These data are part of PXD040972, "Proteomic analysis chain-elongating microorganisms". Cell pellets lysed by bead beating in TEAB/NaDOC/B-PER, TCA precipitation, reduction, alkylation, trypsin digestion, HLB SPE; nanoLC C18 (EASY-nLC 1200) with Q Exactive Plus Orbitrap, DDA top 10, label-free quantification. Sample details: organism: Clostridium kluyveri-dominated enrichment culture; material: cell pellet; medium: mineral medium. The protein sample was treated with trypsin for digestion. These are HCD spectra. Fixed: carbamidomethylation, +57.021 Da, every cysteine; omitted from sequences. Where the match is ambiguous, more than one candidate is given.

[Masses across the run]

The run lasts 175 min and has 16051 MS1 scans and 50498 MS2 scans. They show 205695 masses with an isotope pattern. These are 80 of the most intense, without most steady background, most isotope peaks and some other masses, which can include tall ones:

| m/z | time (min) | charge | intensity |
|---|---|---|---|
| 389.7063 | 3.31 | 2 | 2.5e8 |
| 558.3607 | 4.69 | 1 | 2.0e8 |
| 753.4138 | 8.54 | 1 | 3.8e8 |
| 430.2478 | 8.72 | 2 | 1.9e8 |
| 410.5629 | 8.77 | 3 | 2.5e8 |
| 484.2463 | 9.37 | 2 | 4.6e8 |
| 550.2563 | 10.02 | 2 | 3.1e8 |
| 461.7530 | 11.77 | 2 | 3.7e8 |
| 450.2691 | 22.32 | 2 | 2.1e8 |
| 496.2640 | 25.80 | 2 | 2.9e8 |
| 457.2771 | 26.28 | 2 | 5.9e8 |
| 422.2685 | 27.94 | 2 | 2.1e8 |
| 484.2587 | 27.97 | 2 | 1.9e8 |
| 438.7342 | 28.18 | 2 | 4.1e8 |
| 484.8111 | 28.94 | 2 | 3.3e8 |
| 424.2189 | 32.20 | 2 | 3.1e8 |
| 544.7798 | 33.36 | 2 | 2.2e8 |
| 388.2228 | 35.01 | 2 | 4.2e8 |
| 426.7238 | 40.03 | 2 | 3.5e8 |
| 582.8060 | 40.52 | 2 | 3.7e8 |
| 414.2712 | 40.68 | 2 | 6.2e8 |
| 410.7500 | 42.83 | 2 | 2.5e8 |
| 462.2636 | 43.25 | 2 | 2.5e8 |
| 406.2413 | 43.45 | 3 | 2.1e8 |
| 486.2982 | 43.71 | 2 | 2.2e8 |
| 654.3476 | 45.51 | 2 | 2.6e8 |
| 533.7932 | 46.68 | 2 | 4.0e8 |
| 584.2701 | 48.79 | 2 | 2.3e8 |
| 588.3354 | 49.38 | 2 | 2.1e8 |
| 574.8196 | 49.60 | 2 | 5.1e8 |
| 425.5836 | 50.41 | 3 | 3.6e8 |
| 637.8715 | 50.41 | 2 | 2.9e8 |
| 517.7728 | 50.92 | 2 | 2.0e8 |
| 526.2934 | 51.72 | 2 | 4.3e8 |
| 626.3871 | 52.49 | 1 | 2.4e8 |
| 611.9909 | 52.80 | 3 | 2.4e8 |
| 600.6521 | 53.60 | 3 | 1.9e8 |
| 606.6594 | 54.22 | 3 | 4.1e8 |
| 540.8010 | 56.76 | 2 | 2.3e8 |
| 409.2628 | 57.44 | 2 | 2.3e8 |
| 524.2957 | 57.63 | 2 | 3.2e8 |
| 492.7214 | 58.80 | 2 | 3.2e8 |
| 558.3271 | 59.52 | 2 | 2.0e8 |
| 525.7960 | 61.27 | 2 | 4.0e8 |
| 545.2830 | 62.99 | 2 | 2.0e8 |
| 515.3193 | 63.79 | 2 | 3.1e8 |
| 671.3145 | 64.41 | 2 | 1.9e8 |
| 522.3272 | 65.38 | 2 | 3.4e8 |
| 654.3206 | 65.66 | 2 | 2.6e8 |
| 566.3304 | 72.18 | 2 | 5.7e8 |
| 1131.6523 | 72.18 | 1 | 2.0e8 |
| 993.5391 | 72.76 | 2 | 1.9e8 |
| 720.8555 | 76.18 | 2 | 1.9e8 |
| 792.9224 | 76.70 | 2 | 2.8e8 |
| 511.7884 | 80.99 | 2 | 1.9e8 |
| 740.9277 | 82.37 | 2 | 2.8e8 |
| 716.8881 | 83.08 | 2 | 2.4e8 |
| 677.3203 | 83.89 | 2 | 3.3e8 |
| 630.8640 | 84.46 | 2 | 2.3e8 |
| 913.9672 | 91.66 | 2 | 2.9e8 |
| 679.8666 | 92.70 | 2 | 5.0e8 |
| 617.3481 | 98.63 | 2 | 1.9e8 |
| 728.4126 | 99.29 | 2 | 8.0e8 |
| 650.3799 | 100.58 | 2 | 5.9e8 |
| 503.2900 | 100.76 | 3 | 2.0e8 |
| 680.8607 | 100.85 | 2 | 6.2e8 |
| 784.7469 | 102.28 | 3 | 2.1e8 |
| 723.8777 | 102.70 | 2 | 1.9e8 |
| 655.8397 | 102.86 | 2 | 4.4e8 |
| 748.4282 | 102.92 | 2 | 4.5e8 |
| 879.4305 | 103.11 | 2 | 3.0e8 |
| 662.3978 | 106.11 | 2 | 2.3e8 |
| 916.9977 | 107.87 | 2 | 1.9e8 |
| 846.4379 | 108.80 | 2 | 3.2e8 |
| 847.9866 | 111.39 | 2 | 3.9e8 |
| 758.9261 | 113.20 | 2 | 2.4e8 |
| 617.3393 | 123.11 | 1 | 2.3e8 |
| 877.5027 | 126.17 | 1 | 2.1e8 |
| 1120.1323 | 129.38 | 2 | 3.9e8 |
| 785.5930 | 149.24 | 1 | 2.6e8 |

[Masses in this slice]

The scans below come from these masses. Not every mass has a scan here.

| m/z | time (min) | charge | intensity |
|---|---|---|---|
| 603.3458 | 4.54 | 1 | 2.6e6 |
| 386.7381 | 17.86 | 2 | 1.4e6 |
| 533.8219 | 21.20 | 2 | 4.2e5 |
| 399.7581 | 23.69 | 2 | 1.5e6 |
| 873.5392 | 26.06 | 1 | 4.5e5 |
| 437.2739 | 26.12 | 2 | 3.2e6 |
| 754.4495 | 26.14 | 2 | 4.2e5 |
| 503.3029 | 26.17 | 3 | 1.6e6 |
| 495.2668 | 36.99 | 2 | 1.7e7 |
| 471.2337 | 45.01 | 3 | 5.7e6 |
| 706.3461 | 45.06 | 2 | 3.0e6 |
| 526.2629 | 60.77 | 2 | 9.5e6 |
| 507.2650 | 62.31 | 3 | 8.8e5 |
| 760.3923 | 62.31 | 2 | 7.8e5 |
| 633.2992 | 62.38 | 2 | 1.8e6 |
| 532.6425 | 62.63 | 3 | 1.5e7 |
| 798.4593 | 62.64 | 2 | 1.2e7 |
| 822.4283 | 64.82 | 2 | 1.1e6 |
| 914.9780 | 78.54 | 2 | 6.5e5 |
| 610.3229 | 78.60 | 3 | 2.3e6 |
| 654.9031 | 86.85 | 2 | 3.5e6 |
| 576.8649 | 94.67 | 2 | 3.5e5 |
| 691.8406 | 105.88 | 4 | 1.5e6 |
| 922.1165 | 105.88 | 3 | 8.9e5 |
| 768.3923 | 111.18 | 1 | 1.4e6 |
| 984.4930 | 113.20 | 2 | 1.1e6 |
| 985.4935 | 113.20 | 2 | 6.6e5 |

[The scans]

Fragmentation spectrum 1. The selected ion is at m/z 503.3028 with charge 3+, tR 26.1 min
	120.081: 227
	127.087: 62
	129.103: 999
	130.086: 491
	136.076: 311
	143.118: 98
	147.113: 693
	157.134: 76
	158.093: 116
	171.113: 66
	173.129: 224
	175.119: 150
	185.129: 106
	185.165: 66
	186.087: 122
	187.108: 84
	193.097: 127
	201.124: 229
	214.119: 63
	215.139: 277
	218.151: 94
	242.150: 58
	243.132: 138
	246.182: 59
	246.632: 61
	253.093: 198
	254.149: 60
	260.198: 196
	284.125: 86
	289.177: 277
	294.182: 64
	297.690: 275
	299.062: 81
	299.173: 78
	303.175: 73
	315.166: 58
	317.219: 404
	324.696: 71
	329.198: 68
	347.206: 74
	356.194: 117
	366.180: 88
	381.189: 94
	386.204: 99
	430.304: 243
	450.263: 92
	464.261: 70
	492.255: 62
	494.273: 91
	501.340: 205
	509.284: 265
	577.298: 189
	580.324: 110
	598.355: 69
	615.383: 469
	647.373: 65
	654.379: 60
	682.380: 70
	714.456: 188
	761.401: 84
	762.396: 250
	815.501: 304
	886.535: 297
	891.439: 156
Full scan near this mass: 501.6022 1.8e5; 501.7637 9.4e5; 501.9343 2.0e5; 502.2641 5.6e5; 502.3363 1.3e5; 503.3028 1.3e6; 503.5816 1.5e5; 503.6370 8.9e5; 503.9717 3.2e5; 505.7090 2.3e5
Call: KKDHIATVNALGLK (confidence 0.99)
What each peak is:
* 129.103 = b2²⁺
* 130.086 = y1-NH3
* 143.118 = internal LG-CO
* 147.113 = y1
* 157.134 = internal IA-CO
* 158.093 = internal NA-CO
* 171.113 = internal LG
* 173.129 = internal TV-CO
* 185.129 = internal IA
* 186.087 = internal NA
* 201.124 = internal TV
* 214.119 = internal VN
* 242.150 = internal ALG
* 246.632 = b4-NH3²⁺
* 253.093 = internal DH
* 260.198 = y2
* 299.173 = internal NAL
* 303.175 = b5-NH3²⁺
* 315.166 = internal TVN
* 317.219 = y3
* 347.206 = b6²⁺
* 356.194 = internal NALG
* 366.180 = internal DHI
* 381.189 = internal KDH
* 386.204 = internal ATVN
* 430.304 = y4
* 492.255 = b4-NH3
* 494.273 = internal KDHI
* 501.340 = y5
* 509.284 = b4
* 598.355 = y6-NH3
* 615.383 = y6
* 714.456 = y7
* 815.501 = y8
* 886.535 = y9

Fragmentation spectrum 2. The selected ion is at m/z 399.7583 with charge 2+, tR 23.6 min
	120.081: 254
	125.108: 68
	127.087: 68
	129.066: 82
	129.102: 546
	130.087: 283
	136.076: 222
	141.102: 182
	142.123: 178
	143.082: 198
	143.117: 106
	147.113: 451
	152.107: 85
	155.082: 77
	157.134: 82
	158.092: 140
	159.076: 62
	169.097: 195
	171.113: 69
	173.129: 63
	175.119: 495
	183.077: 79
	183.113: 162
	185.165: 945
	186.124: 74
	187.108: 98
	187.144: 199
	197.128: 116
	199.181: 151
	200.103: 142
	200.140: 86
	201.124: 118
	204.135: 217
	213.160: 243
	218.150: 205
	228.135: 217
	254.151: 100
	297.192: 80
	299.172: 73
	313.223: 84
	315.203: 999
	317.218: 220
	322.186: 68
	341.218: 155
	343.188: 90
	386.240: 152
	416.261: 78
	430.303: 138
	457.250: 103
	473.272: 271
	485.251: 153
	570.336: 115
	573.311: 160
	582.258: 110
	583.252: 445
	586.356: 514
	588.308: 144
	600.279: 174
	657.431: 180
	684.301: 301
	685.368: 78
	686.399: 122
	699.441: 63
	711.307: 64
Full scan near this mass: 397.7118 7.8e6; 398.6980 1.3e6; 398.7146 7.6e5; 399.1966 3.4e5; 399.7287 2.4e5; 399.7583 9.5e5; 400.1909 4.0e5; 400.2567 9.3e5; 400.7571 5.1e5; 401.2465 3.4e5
Call: VIISAPAK (confidence 0.99)
What each peak is:
* 129.102 = y1-H2O
* 130.087 = y1-NH3
* 147.113 = y1
* 185.165 = a2
* 200.140 = y2-H2O
* 201.124 = y2-NH3
* 213.160 = b2
* 218.150 = y2
* 228.135 = y5-H2O²⁺
* 297.192 = y3-H2O
* 315.203 = y3
* 341.218 = y7-H2O²⁺
* 386.240 = y4
* 473.272 = y5
* 586.356 = y6
* 699.441 = y7

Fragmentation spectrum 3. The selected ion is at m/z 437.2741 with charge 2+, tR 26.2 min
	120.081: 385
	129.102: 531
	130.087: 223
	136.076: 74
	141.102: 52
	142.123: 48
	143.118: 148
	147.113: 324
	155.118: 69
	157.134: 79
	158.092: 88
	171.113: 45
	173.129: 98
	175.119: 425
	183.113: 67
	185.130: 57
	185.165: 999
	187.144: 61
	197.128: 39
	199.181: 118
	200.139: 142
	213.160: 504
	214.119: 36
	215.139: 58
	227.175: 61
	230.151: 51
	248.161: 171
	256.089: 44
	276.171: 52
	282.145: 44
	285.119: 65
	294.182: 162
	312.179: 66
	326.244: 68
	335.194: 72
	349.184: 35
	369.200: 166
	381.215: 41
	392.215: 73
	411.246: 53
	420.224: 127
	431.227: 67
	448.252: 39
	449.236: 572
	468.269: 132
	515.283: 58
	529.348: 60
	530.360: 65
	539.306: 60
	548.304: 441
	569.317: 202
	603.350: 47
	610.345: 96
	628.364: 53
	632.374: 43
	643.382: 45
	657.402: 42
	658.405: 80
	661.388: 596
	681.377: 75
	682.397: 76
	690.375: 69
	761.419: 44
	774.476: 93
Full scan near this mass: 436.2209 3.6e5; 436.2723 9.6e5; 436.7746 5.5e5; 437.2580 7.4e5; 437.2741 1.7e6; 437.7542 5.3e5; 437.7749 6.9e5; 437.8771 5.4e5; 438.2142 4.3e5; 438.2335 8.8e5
Call: VLLVGGSTK (confidence 0.99)
What each peak is:
* 129.102 = y1-H2O
* 130.087 = y1-NH3
* 147.113 = y1
* 185.165 = a2
* 199.181 = internal LL-CO
* 213.160 = b2
* 214.119 = internal VGG
* 227.175 = internal LL
* 230.151 = y2-H2O
* 248.161 = y2
* 326.244 = b3
* 335.194 = y3
* 392.215 = y4
* 431.227 = y5-H2O
* 449.236 = y5
* 548.304 = y6
* 643.382 = y7-H2O
* 661.388 = y7
* 774.476 = y8

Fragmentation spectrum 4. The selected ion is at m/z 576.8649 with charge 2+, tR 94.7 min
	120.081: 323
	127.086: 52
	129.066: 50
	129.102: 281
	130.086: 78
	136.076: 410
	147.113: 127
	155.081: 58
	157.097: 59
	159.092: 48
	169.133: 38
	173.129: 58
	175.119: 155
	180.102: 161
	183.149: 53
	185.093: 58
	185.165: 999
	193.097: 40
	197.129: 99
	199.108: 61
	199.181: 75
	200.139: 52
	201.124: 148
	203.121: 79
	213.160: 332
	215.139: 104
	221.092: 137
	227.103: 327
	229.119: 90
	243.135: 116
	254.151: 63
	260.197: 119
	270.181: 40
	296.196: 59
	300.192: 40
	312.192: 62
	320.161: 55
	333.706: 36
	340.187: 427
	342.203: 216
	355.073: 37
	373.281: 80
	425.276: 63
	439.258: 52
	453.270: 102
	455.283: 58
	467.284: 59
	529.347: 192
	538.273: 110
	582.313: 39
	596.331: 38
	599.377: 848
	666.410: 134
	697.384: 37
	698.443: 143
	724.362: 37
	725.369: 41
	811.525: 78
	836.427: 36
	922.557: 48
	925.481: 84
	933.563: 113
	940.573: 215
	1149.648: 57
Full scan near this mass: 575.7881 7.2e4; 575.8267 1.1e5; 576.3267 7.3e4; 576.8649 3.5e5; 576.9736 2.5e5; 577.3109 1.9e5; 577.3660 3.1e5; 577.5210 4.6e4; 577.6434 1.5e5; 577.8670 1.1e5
Call: LVELVPEIIK (confidence 0.99)
What each peak is:
* 129.102 = y1-H2O
* 130.086 = y1-NH3
* 147.113 = y1
* 185.165 = a2
* 213.160 = b2
* 260.197 = y2
* 300.192 = y5²⁺
* 340.187 = internal PEI
* 342.203 = b3
* 373.281 = y3
* 439.258 = internal ELVP
* 453.270 = internal PEII
* 455.283 = b4
* 599.377 = y5
* 698.443 = y6
* 811.525 = y7
* 922.557 = y8-H2O
* 940.573 = y8

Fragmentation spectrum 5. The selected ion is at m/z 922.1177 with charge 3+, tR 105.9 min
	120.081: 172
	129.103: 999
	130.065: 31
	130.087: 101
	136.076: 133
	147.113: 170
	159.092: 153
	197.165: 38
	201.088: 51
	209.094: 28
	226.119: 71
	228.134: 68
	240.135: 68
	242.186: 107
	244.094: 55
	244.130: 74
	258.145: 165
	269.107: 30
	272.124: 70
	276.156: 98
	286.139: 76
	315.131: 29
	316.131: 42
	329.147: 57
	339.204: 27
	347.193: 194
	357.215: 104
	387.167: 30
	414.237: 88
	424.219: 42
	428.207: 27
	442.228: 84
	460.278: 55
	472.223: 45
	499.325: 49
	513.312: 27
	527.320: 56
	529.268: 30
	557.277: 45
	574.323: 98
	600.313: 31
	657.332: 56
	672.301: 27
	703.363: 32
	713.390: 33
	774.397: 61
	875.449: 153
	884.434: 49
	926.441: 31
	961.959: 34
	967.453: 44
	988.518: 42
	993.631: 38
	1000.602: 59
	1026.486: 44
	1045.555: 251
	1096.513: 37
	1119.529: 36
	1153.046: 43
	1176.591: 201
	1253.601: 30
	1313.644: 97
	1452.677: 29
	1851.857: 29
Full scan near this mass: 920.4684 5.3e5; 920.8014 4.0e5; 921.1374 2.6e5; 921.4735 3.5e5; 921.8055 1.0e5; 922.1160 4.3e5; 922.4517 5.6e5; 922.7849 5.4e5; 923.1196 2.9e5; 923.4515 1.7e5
Call: IKDGLWEAFNNYHMGITAENIAEK (confidence 0.99)
What each peak is:
* 120.081 = immonium F
* 129.103 = y1-H2O
* 130.065 = y2-NH3²⁺
* 130.087 = y1-NH3
* 136.076 = immonium Y
* 147.113 = y1
* 159.092 = immonium W
* 201.088 = internal EA
* 228.134 = internal NI
* 242.186 = b2
* 244.094 = internal EN
* 244.130 = internal KD
* 258.145 = y2-H2O
* 269.107 = internal HM
* 276.156 = y2
* 286.139 = internal DGL
* 315.131 = internal AEN
* 316.131 = internal WE
* 339.204 = b3-H2O
* 347.193 = y3
* 357.215 = b3
* 387.167 = internal WEA
* 414.237 = b4
* 460.278 = y4
* 472.223 = internal DGLW
* 499.325 = a5
* 527.320 = b5
* 574.323 = y5
* 657.332 = y12²⁺
* 703.363 = y6
* 713.390 = b6
* 774.397 = y7
* 875.449 = y8
* 926.441 = y16²⁺
* 961.959 = y17²⁺
* 988.518 = y9
* 1026.486 = y18²⁺
* 1045.555 = y10
* 1119.529 = y19²⁺
* 1153.046 = b20²⁺
* 1176.591 = y11
* 1313.644 = y12
* 1851.857 = y16

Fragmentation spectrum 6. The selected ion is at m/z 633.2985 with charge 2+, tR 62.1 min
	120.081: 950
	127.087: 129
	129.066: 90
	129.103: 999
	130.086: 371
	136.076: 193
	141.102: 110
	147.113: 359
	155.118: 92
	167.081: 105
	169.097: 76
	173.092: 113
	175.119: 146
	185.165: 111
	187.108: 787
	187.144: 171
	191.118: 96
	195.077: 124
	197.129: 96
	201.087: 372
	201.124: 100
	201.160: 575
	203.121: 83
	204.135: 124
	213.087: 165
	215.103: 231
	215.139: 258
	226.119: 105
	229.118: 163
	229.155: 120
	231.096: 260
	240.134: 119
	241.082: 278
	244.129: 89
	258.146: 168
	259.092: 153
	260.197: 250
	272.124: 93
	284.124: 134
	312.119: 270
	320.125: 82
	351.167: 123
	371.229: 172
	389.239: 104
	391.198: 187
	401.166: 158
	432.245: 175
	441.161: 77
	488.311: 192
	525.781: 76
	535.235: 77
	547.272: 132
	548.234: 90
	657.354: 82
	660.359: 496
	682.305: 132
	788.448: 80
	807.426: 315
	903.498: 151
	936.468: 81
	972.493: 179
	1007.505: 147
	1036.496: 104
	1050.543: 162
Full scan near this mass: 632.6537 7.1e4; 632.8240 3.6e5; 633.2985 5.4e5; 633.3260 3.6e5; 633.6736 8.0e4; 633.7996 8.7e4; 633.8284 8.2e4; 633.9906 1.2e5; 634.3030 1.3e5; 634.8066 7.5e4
Call: EEAEFGDVEIK (confidence 0.99)
What each peak is:
* 120.081 = immonium F
* 129.103 = y1-H2O
* 130.086 = y1-NH3
* 147.113 = y1
* 231.096 = a2
* 241.082 = b2-H2O
* 259.092 = b2
* 260.197 = y2
* 272.124 = internal GDV
* 312.119 = b3-H2O
* 320.125 = internal FGD
* 371.229 = y3-H2O
* 389.239 = y3
* 401.166 = internal GDVE
* 441.161 = b4-H2O
* 488.311 = y4
* 660.359 = y6
* 807.426 = y7
* 936.468 = y8
* 1007.505 = y9

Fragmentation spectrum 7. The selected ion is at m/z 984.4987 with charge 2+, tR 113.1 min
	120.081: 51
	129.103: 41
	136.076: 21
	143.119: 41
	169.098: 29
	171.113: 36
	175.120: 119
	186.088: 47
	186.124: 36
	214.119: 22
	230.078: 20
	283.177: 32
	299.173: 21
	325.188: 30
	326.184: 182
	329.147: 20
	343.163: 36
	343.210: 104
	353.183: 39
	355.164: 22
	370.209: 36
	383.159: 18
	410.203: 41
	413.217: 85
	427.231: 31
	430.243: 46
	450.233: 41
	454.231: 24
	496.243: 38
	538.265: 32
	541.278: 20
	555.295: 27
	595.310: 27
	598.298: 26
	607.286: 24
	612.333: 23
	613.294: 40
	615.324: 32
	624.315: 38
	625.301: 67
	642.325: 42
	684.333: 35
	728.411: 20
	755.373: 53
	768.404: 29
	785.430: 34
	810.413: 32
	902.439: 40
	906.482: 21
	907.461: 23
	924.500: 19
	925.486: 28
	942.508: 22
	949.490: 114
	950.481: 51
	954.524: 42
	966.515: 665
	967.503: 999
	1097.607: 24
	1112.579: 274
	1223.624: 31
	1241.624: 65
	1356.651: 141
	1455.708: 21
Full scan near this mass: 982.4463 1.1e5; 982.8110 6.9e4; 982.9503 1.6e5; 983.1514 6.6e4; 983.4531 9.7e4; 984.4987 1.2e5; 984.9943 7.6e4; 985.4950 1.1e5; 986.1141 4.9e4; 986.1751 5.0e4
Call: GLLDNVDEPLFAAYSTSR (confidence 0.90)
What each peak is:
* 120.081 = immonium F
* 136.076 = immonium Y
* 143.119 = a2
* 171.113 = b2
* 175.120 = y1
* 329.147 = internal DNV
* 343.163 = internal LDN
* 450.233 = y4
* 496.243 = b5-NH3
* 595.310 = b6-NH3
* 612.333 = b6
* 613.294 = y5
* 684.333 = y6
* 755.373 = y7
* 902.439 = y8
* 1112.579 = y10
* 1223.624 = y11-H2O
* 1241.624 = y11
* 1356.651 = y12
* 1455.708 = y13

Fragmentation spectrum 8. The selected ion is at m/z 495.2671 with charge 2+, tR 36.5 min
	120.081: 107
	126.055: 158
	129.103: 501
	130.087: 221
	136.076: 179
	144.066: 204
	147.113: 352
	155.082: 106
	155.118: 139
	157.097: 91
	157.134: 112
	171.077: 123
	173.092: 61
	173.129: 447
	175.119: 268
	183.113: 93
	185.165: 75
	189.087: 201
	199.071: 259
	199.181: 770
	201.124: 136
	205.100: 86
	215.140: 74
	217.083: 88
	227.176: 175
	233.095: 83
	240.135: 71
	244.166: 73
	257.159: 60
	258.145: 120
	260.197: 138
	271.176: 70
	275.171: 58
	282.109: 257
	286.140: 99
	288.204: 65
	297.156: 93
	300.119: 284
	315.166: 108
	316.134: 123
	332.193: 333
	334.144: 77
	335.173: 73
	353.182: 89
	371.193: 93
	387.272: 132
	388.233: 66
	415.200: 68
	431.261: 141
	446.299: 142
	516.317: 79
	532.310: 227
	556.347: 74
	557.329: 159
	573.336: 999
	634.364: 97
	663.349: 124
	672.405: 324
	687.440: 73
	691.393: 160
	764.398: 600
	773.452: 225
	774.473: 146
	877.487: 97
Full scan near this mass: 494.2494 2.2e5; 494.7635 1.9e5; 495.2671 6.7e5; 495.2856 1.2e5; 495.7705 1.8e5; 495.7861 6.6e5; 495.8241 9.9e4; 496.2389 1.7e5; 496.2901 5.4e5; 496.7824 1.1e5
Call: DTTVGEVIR (confidence 0.99)
What each peak is:
* 175.119 = y1
* 189.087 = a2
* 199.071 = b2-H2O
* 217.083 = b2
* 240.135 = internal TVG-H2O
* 258.145 = internal TVG
* 271.176 = y2-NH3
* 286.140 = internal VGE
* 288.204 = y2
* 300.119 = b3-H2O
* 387.272 = y3
* 516.317 = y4
* 573.336 = y5
* 672.405 = y6
* 773.452 = y7

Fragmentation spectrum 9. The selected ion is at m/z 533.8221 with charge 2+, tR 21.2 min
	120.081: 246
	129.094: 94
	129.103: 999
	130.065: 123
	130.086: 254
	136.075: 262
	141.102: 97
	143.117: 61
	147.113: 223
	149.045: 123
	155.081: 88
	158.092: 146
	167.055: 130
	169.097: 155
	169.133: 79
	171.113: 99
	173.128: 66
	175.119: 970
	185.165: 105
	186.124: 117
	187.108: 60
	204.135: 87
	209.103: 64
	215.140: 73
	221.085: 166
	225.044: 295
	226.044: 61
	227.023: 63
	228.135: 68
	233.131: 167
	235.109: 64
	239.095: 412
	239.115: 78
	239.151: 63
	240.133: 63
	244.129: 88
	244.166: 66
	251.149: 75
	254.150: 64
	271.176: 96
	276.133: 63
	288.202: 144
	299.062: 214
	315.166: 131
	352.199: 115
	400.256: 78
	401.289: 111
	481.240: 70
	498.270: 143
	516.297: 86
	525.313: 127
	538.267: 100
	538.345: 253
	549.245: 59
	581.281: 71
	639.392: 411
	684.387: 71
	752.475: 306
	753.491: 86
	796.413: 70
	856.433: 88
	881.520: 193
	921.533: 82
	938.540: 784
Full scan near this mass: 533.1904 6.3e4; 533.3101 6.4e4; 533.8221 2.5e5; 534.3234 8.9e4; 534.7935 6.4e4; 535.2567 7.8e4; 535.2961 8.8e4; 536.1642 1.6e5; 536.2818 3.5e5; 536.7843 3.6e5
Call: KGELTHILR (confidence 0.99)
What each peak is:
* 158.092 = y1-NH3
* 169.097 = b2-NH3
* 175.119 = y1
* 186.124 = b2
* 271.176 = y2-NH3
* 288.202 = y2
* 315.166 = b3
* 352.199 = internal LTH
* 401.289 = y3
* 481.240 = internal ELTH
* 525.313 = prec-NH3²⁺
* 538.345 = y4
* 639.392 = y5
* 752.475 = y6
* 881.520 = y7
* 938.540 = y8

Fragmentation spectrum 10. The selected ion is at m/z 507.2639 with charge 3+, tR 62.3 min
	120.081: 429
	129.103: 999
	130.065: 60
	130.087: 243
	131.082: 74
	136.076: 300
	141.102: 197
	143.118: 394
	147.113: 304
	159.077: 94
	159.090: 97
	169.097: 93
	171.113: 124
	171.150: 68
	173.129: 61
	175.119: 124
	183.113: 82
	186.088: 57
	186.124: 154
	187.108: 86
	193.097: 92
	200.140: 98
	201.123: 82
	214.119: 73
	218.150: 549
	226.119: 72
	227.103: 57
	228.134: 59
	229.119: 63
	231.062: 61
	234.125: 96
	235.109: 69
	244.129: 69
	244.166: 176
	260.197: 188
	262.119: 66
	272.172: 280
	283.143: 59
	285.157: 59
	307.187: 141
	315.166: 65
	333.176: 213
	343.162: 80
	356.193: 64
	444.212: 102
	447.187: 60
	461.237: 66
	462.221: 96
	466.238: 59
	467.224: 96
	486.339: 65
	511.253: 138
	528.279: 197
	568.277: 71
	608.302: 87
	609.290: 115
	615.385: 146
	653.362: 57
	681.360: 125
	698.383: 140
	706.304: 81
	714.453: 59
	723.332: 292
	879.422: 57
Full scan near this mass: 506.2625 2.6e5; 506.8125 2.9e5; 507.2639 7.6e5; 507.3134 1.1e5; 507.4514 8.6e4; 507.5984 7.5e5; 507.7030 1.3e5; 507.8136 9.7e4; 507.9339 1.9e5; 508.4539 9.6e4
Call: GKLDNLGVNFEN[Deamidated]AK (confidence 0.99)
What each peak is:
* 120.081 = immonium F
* 129.103 = y1-H2O
* 130.087 = y1-NH3
* 141.102 = b3-H2O²⁺
* 143.118 = internal LG-CO
* 147.113 = y1
* 169.097 = b2-NH3
* 171.113 = internal LG
* 186.124 = b2
* 200.140 = y2-H2O
* 201.123 = y2-NH3
* 214.119 = internal VN
* 218.150 = y2
* 228.134 = internal NL
* 229.119 = internal LD
* 234.125 = internal NF-CO
* 262.119 = internal NF
* 285.157 = internal NLG
* 315.166 = y3-H2O
* 333.176 = y3
* 343.162 = internal LDN
* 444.212 = y4-H2O
* 462.221 = y4
* 511.253 = b5-NH3
* 528.279 = b5
* 609.290 = y5
* 681.360 = b7-NH3
* 698.383 = b7
* 706.304 = y6-NH3
* 723.332 = y6
* 879.422 = y8

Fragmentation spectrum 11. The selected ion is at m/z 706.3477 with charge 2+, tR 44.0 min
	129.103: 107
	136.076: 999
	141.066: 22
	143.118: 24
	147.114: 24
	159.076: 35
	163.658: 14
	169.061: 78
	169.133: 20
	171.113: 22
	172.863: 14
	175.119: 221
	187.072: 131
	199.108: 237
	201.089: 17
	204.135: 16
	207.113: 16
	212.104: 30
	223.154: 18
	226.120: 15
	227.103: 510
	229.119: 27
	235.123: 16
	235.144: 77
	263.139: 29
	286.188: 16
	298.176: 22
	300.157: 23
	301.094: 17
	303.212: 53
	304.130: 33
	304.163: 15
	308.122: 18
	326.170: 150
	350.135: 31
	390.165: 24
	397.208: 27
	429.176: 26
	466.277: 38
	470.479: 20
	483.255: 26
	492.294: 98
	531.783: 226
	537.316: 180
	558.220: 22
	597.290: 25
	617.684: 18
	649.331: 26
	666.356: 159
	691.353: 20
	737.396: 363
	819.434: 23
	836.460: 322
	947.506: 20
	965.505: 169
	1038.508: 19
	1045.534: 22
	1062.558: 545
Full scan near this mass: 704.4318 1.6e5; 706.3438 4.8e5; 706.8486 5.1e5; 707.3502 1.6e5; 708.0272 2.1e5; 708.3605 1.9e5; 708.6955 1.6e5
Call: EGYPEVAEAYKR (confidence 0.99)
What each peak is:
* 136.076 = immonium Y
* 143.118 = internal VA-CO
* 159.076 = a2
* 169.061 = b2-H2O
* 171.113 = internal VA
* 175.119 = y1
* 187.072 = b2
* 199.108 = internal PE-CO
* 201.089 = internal AE
* 227.103 = internal PE
* 229.119 = internal EV
* 286.188 = y2-NH3
* 300.157 = internal EVA
* 303.212 = y2
* 326.170 = internal PEV
* 350.135 = b3
* 390.165 = internal YPE
* 397.208 = internal PEVA
* 429.176 = b4-H2O
* 466.277 = y3
* 483.255 = y8²⁺
* 531.783 = y9²⁺
* 537.316 = y4
* 558.220 = b5-H2O
* 597.290 = internal PEVAEA
* 649.331 = y5-NH3
* 666.356 = y5
* 737.396 = y6
* 819.434 = y7-NH3
* 836.460 = y7
* 965.505 = y8
* 1045.534 = y9-NH3
* 1062.558 = y9

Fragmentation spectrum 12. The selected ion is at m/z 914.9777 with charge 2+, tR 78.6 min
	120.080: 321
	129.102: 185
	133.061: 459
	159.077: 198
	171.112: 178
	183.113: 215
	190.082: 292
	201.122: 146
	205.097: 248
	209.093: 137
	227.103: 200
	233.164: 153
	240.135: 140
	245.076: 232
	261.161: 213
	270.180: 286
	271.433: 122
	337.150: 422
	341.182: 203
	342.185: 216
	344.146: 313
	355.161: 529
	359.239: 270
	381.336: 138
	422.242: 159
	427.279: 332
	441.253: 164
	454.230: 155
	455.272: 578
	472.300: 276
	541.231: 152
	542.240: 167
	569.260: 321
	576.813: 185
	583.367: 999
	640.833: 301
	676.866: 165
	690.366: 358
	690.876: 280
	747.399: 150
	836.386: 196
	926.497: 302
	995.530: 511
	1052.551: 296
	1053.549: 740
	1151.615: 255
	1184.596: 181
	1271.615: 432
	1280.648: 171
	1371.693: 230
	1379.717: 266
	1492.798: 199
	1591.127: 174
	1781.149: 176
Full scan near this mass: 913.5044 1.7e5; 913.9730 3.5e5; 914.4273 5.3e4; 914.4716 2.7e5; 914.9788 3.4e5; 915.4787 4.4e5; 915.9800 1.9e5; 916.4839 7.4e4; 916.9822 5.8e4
Call: RANVKPEQIDEVIFGN (confidence 0.99)
What each peak is:
* 120.080 = immonium F
* 133.061 = y1
* 190.082 = y2
* 337.150 = y3
* 342.185 = b3
* 344.146 = internal DEV
* 355.161 = internal PEQ
* 441.253 = b4
* 640.833 = b11²⁺
* 690.366 = b12²⁺
* 1151.615 = b10
* 1280.648 = b11
* 1371.693 = y12-NH3
* 1379.717 = b12
* 1492.798 = b13

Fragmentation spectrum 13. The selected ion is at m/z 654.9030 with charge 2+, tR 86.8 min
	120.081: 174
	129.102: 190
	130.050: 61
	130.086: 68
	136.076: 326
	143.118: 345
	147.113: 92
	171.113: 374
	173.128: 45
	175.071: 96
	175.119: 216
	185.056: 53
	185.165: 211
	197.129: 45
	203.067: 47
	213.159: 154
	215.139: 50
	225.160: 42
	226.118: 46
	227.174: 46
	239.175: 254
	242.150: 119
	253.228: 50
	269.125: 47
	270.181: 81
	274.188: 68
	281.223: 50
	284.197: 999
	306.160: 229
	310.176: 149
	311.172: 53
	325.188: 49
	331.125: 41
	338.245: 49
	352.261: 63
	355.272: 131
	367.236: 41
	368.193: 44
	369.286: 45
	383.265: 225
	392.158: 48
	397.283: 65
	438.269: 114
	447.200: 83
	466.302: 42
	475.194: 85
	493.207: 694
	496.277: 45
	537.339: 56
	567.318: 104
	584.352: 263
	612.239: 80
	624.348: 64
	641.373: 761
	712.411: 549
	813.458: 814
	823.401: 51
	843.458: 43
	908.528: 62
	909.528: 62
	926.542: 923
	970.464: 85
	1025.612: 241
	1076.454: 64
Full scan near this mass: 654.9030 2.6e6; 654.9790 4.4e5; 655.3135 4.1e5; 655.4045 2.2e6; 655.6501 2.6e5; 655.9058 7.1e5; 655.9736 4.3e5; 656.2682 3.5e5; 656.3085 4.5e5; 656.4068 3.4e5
Call: GLLVLTAGPNVVR (confidence 0.99)
What each peak is:
* 143.118 = a2
* 171.113 = b2
* 175.119 = y1
* 185.165 = internal LV-CO
* 197.129 = internal LT-H2O
* 213.159 = internal LV
* 215.139 = internal LT
* 226.118 = internal AGP
* 227.174 = internal LL
* 269.125 = internal GPN
* 274.188 = y2
* 284.197 = b3
* 311.172 = internal PNV
* 355.272 = a4
* 368.193 = internal GPNV
* 383.265 = b4
* 584.352 = y5
* 624.348 = y6-NH3
* 641.373 = y6
* 712.411 = y7
* 813.458 = y8
* 908.528 = y9-H2O
* 909.528 = y9-H2O iso1
* 926.542 = y9
* 1025.612 = y10

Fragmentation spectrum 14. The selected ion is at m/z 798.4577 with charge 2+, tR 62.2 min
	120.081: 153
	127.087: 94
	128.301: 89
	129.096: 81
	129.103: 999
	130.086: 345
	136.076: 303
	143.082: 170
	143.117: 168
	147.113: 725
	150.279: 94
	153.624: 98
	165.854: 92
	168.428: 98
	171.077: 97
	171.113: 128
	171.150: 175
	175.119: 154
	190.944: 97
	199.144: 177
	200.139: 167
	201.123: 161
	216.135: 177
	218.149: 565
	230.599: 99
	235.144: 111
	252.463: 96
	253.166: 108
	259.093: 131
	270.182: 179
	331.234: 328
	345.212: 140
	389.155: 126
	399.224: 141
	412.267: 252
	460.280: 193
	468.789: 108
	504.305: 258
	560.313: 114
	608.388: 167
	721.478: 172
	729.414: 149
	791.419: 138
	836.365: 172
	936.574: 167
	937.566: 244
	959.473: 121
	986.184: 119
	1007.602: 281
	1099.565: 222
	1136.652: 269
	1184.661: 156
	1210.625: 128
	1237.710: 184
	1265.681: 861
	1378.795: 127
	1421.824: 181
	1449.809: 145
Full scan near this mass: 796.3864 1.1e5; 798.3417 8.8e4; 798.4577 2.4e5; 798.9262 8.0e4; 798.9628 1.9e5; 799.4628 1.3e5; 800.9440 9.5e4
Call: AAIRPVLTNAEELAK (confidence 0.99)
What each peak is:
* 129.103 = y1-H2O
* 130.086 = y1-NH3
* 143.082 = b2
* 147.113 = y1
* 200.139 = y2-H2O
* 201.123 = y2-NH3
* 218.149 = y2
* 259.093 = internal EE
* 331.234 = y3
* 412.267 = b4
* 460.280 = y4
* 468.789 = b9²⁺
* 504.305 = b10²⁺
* 560.313 = b11-NH3²⁺
* 608.388 = b6
* 721.478 = b7
* 936.574 = b9
* 1007.602 = b10
* 1136.652 = b11
* 1184.661 = y11
* 1265.681 = b12
* 1378.795 = b13
* 1421.824 = a14
* 1449.809 = b14

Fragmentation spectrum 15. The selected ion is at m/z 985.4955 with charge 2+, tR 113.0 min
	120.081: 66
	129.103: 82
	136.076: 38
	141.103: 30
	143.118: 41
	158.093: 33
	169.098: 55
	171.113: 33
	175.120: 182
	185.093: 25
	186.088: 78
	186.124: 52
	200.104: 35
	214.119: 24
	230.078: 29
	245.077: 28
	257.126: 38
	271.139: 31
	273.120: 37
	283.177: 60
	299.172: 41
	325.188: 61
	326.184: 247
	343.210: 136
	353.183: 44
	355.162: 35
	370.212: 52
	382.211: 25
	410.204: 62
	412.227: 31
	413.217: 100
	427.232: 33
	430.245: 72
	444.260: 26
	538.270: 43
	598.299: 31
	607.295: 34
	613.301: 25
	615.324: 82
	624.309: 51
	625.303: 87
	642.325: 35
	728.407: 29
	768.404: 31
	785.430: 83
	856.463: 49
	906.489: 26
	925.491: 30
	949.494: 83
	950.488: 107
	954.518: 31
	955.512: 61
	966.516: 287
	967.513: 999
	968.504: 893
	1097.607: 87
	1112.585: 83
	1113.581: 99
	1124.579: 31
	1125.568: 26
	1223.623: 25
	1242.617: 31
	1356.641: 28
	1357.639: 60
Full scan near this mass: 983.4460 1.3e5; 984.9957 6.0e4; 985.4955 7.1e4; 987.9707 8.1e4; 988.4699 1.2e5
Call: GLLDNVDEPLFAAYSTSR as its M+2 isotope (confidence 0.35)
What each peak is:
* 120.081 = immonium F
* 136.076 = immonium Y
* 143.118 = a2
* 158.093 = y1-NH3
* 171.113 = b2
* 175.120 = y1
* 613.301 = y5
* 1112.585 = y10
* 1113.581 = y10 iso1
* 1223.623 = y11-H2O
* 1356.641 = y12
* 1357.639 = y12 iso1

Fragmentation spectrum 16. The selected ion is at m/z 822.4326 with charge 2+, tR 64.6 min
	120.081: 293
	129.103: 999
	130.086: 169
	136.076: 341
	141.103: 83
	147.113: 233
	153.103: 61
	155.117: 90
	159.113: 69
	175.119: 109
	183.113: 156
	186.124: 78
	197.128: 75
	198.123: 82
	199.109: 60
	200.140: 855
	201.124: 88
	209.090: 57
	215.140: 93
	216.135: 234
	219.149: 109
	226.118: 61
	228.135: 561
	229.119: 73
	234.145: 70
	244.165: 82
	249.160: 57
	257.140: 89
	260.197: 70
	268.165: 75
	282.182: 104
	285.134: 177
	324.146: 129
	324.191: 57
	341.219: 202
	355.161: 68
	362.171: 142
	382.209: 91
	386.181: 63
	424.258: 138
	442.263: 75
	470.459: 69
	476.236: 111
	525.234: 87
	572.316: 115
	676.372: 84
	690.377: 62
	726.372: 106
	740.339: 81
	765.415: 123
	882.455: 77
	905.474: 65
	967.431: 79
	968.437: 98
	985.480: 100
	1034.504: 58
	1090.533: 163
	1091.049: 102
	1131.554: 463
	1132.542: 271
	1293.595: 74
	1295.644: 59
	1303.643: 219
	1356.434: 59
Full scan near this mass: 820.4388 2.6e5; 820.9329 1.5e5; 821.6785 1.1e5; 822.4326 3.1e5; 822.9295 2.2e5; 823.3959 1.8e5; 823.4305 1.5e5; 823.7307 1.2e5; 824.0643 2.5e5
Call: NLITAPENTTIEEAK (confidence 0.90)
What each peak is:
* 129.103 = y1-H2O
* 130.086 = y1-NH3
* 147.113 = y1
* 200.140 = a2
* 201.124 = y2-NH3
* 228.135 = b2
* 324.191 = b3-NH3
* 341.219 = b3
* 424.258 = b4-H2O
* 442.263 = b4
* 476.236 = y4
* 690.377 = y6
* 765.415 = y14²⁺
* 1034.504 = y9
* 1131.554 = y10
* 1303.643 = y12

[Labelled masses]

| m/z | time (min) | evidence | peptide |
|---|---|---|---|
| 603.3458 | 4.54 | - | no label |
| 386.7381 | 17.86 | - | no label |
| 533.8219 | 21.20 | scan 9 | KGELTHILR |
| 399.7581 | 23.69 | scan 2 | VIISAPAK |
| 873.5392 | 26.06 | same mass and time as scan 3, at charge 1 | VLLVGGSTK |
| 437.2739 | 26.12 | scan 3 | VLLVGGSTK |
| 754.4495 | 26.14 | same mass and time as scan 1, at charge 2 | KKDHIATVNALGLK |
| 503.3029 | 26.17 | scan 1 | KKDHIATVNALGLK |
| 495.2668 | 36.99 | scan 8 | DTTVGEVIR |
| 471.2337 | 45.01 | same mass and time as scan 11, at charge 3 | EGYPEVAEAYKR |
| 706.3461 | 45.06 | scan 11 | EGYPEVAEAYKR |
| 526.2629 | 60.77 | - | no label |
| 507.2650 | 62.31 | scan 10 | GKLDNLGVNFEN[Deamidated]AK |
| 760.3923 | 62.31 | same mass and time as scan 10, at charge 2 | GKLDNLGVNFEN[Deamidated]AK |
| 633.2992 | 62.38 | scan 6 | EEAEFGDVEIK |
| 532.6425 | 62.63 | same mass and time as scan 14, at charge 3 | AAIRPVLTNAEELAK |
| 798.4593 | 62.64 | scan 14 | AAIRPVLTNAEELAK |
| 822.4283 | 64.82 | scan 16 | NLITAPENTTIEEAK |
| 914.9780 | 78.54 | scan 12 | RANVKPEQIDEVIFGN |
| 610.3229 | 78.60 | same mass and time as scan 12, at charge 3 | RANVKPEQIDEVIFGN |
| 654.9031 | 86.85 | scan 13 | GLLVLTAGPNVVR |
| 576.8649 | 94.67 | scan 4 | LVELVPEIIK |
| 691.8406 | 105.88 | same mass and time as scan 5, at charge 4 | IKDGLWEAFNNYHMGITAENIAEK |
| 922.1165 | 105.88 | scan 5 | IKDGLWEAFNNYHMGITAENIAEK |
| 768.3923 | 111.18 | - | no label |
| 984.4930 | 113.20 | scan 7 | GLLDNVDEPLFAAYSTSR |
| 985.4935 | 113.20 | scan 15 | GLLDNVDEPLFAAYSTSR as its M+2 isotope (only a guess) |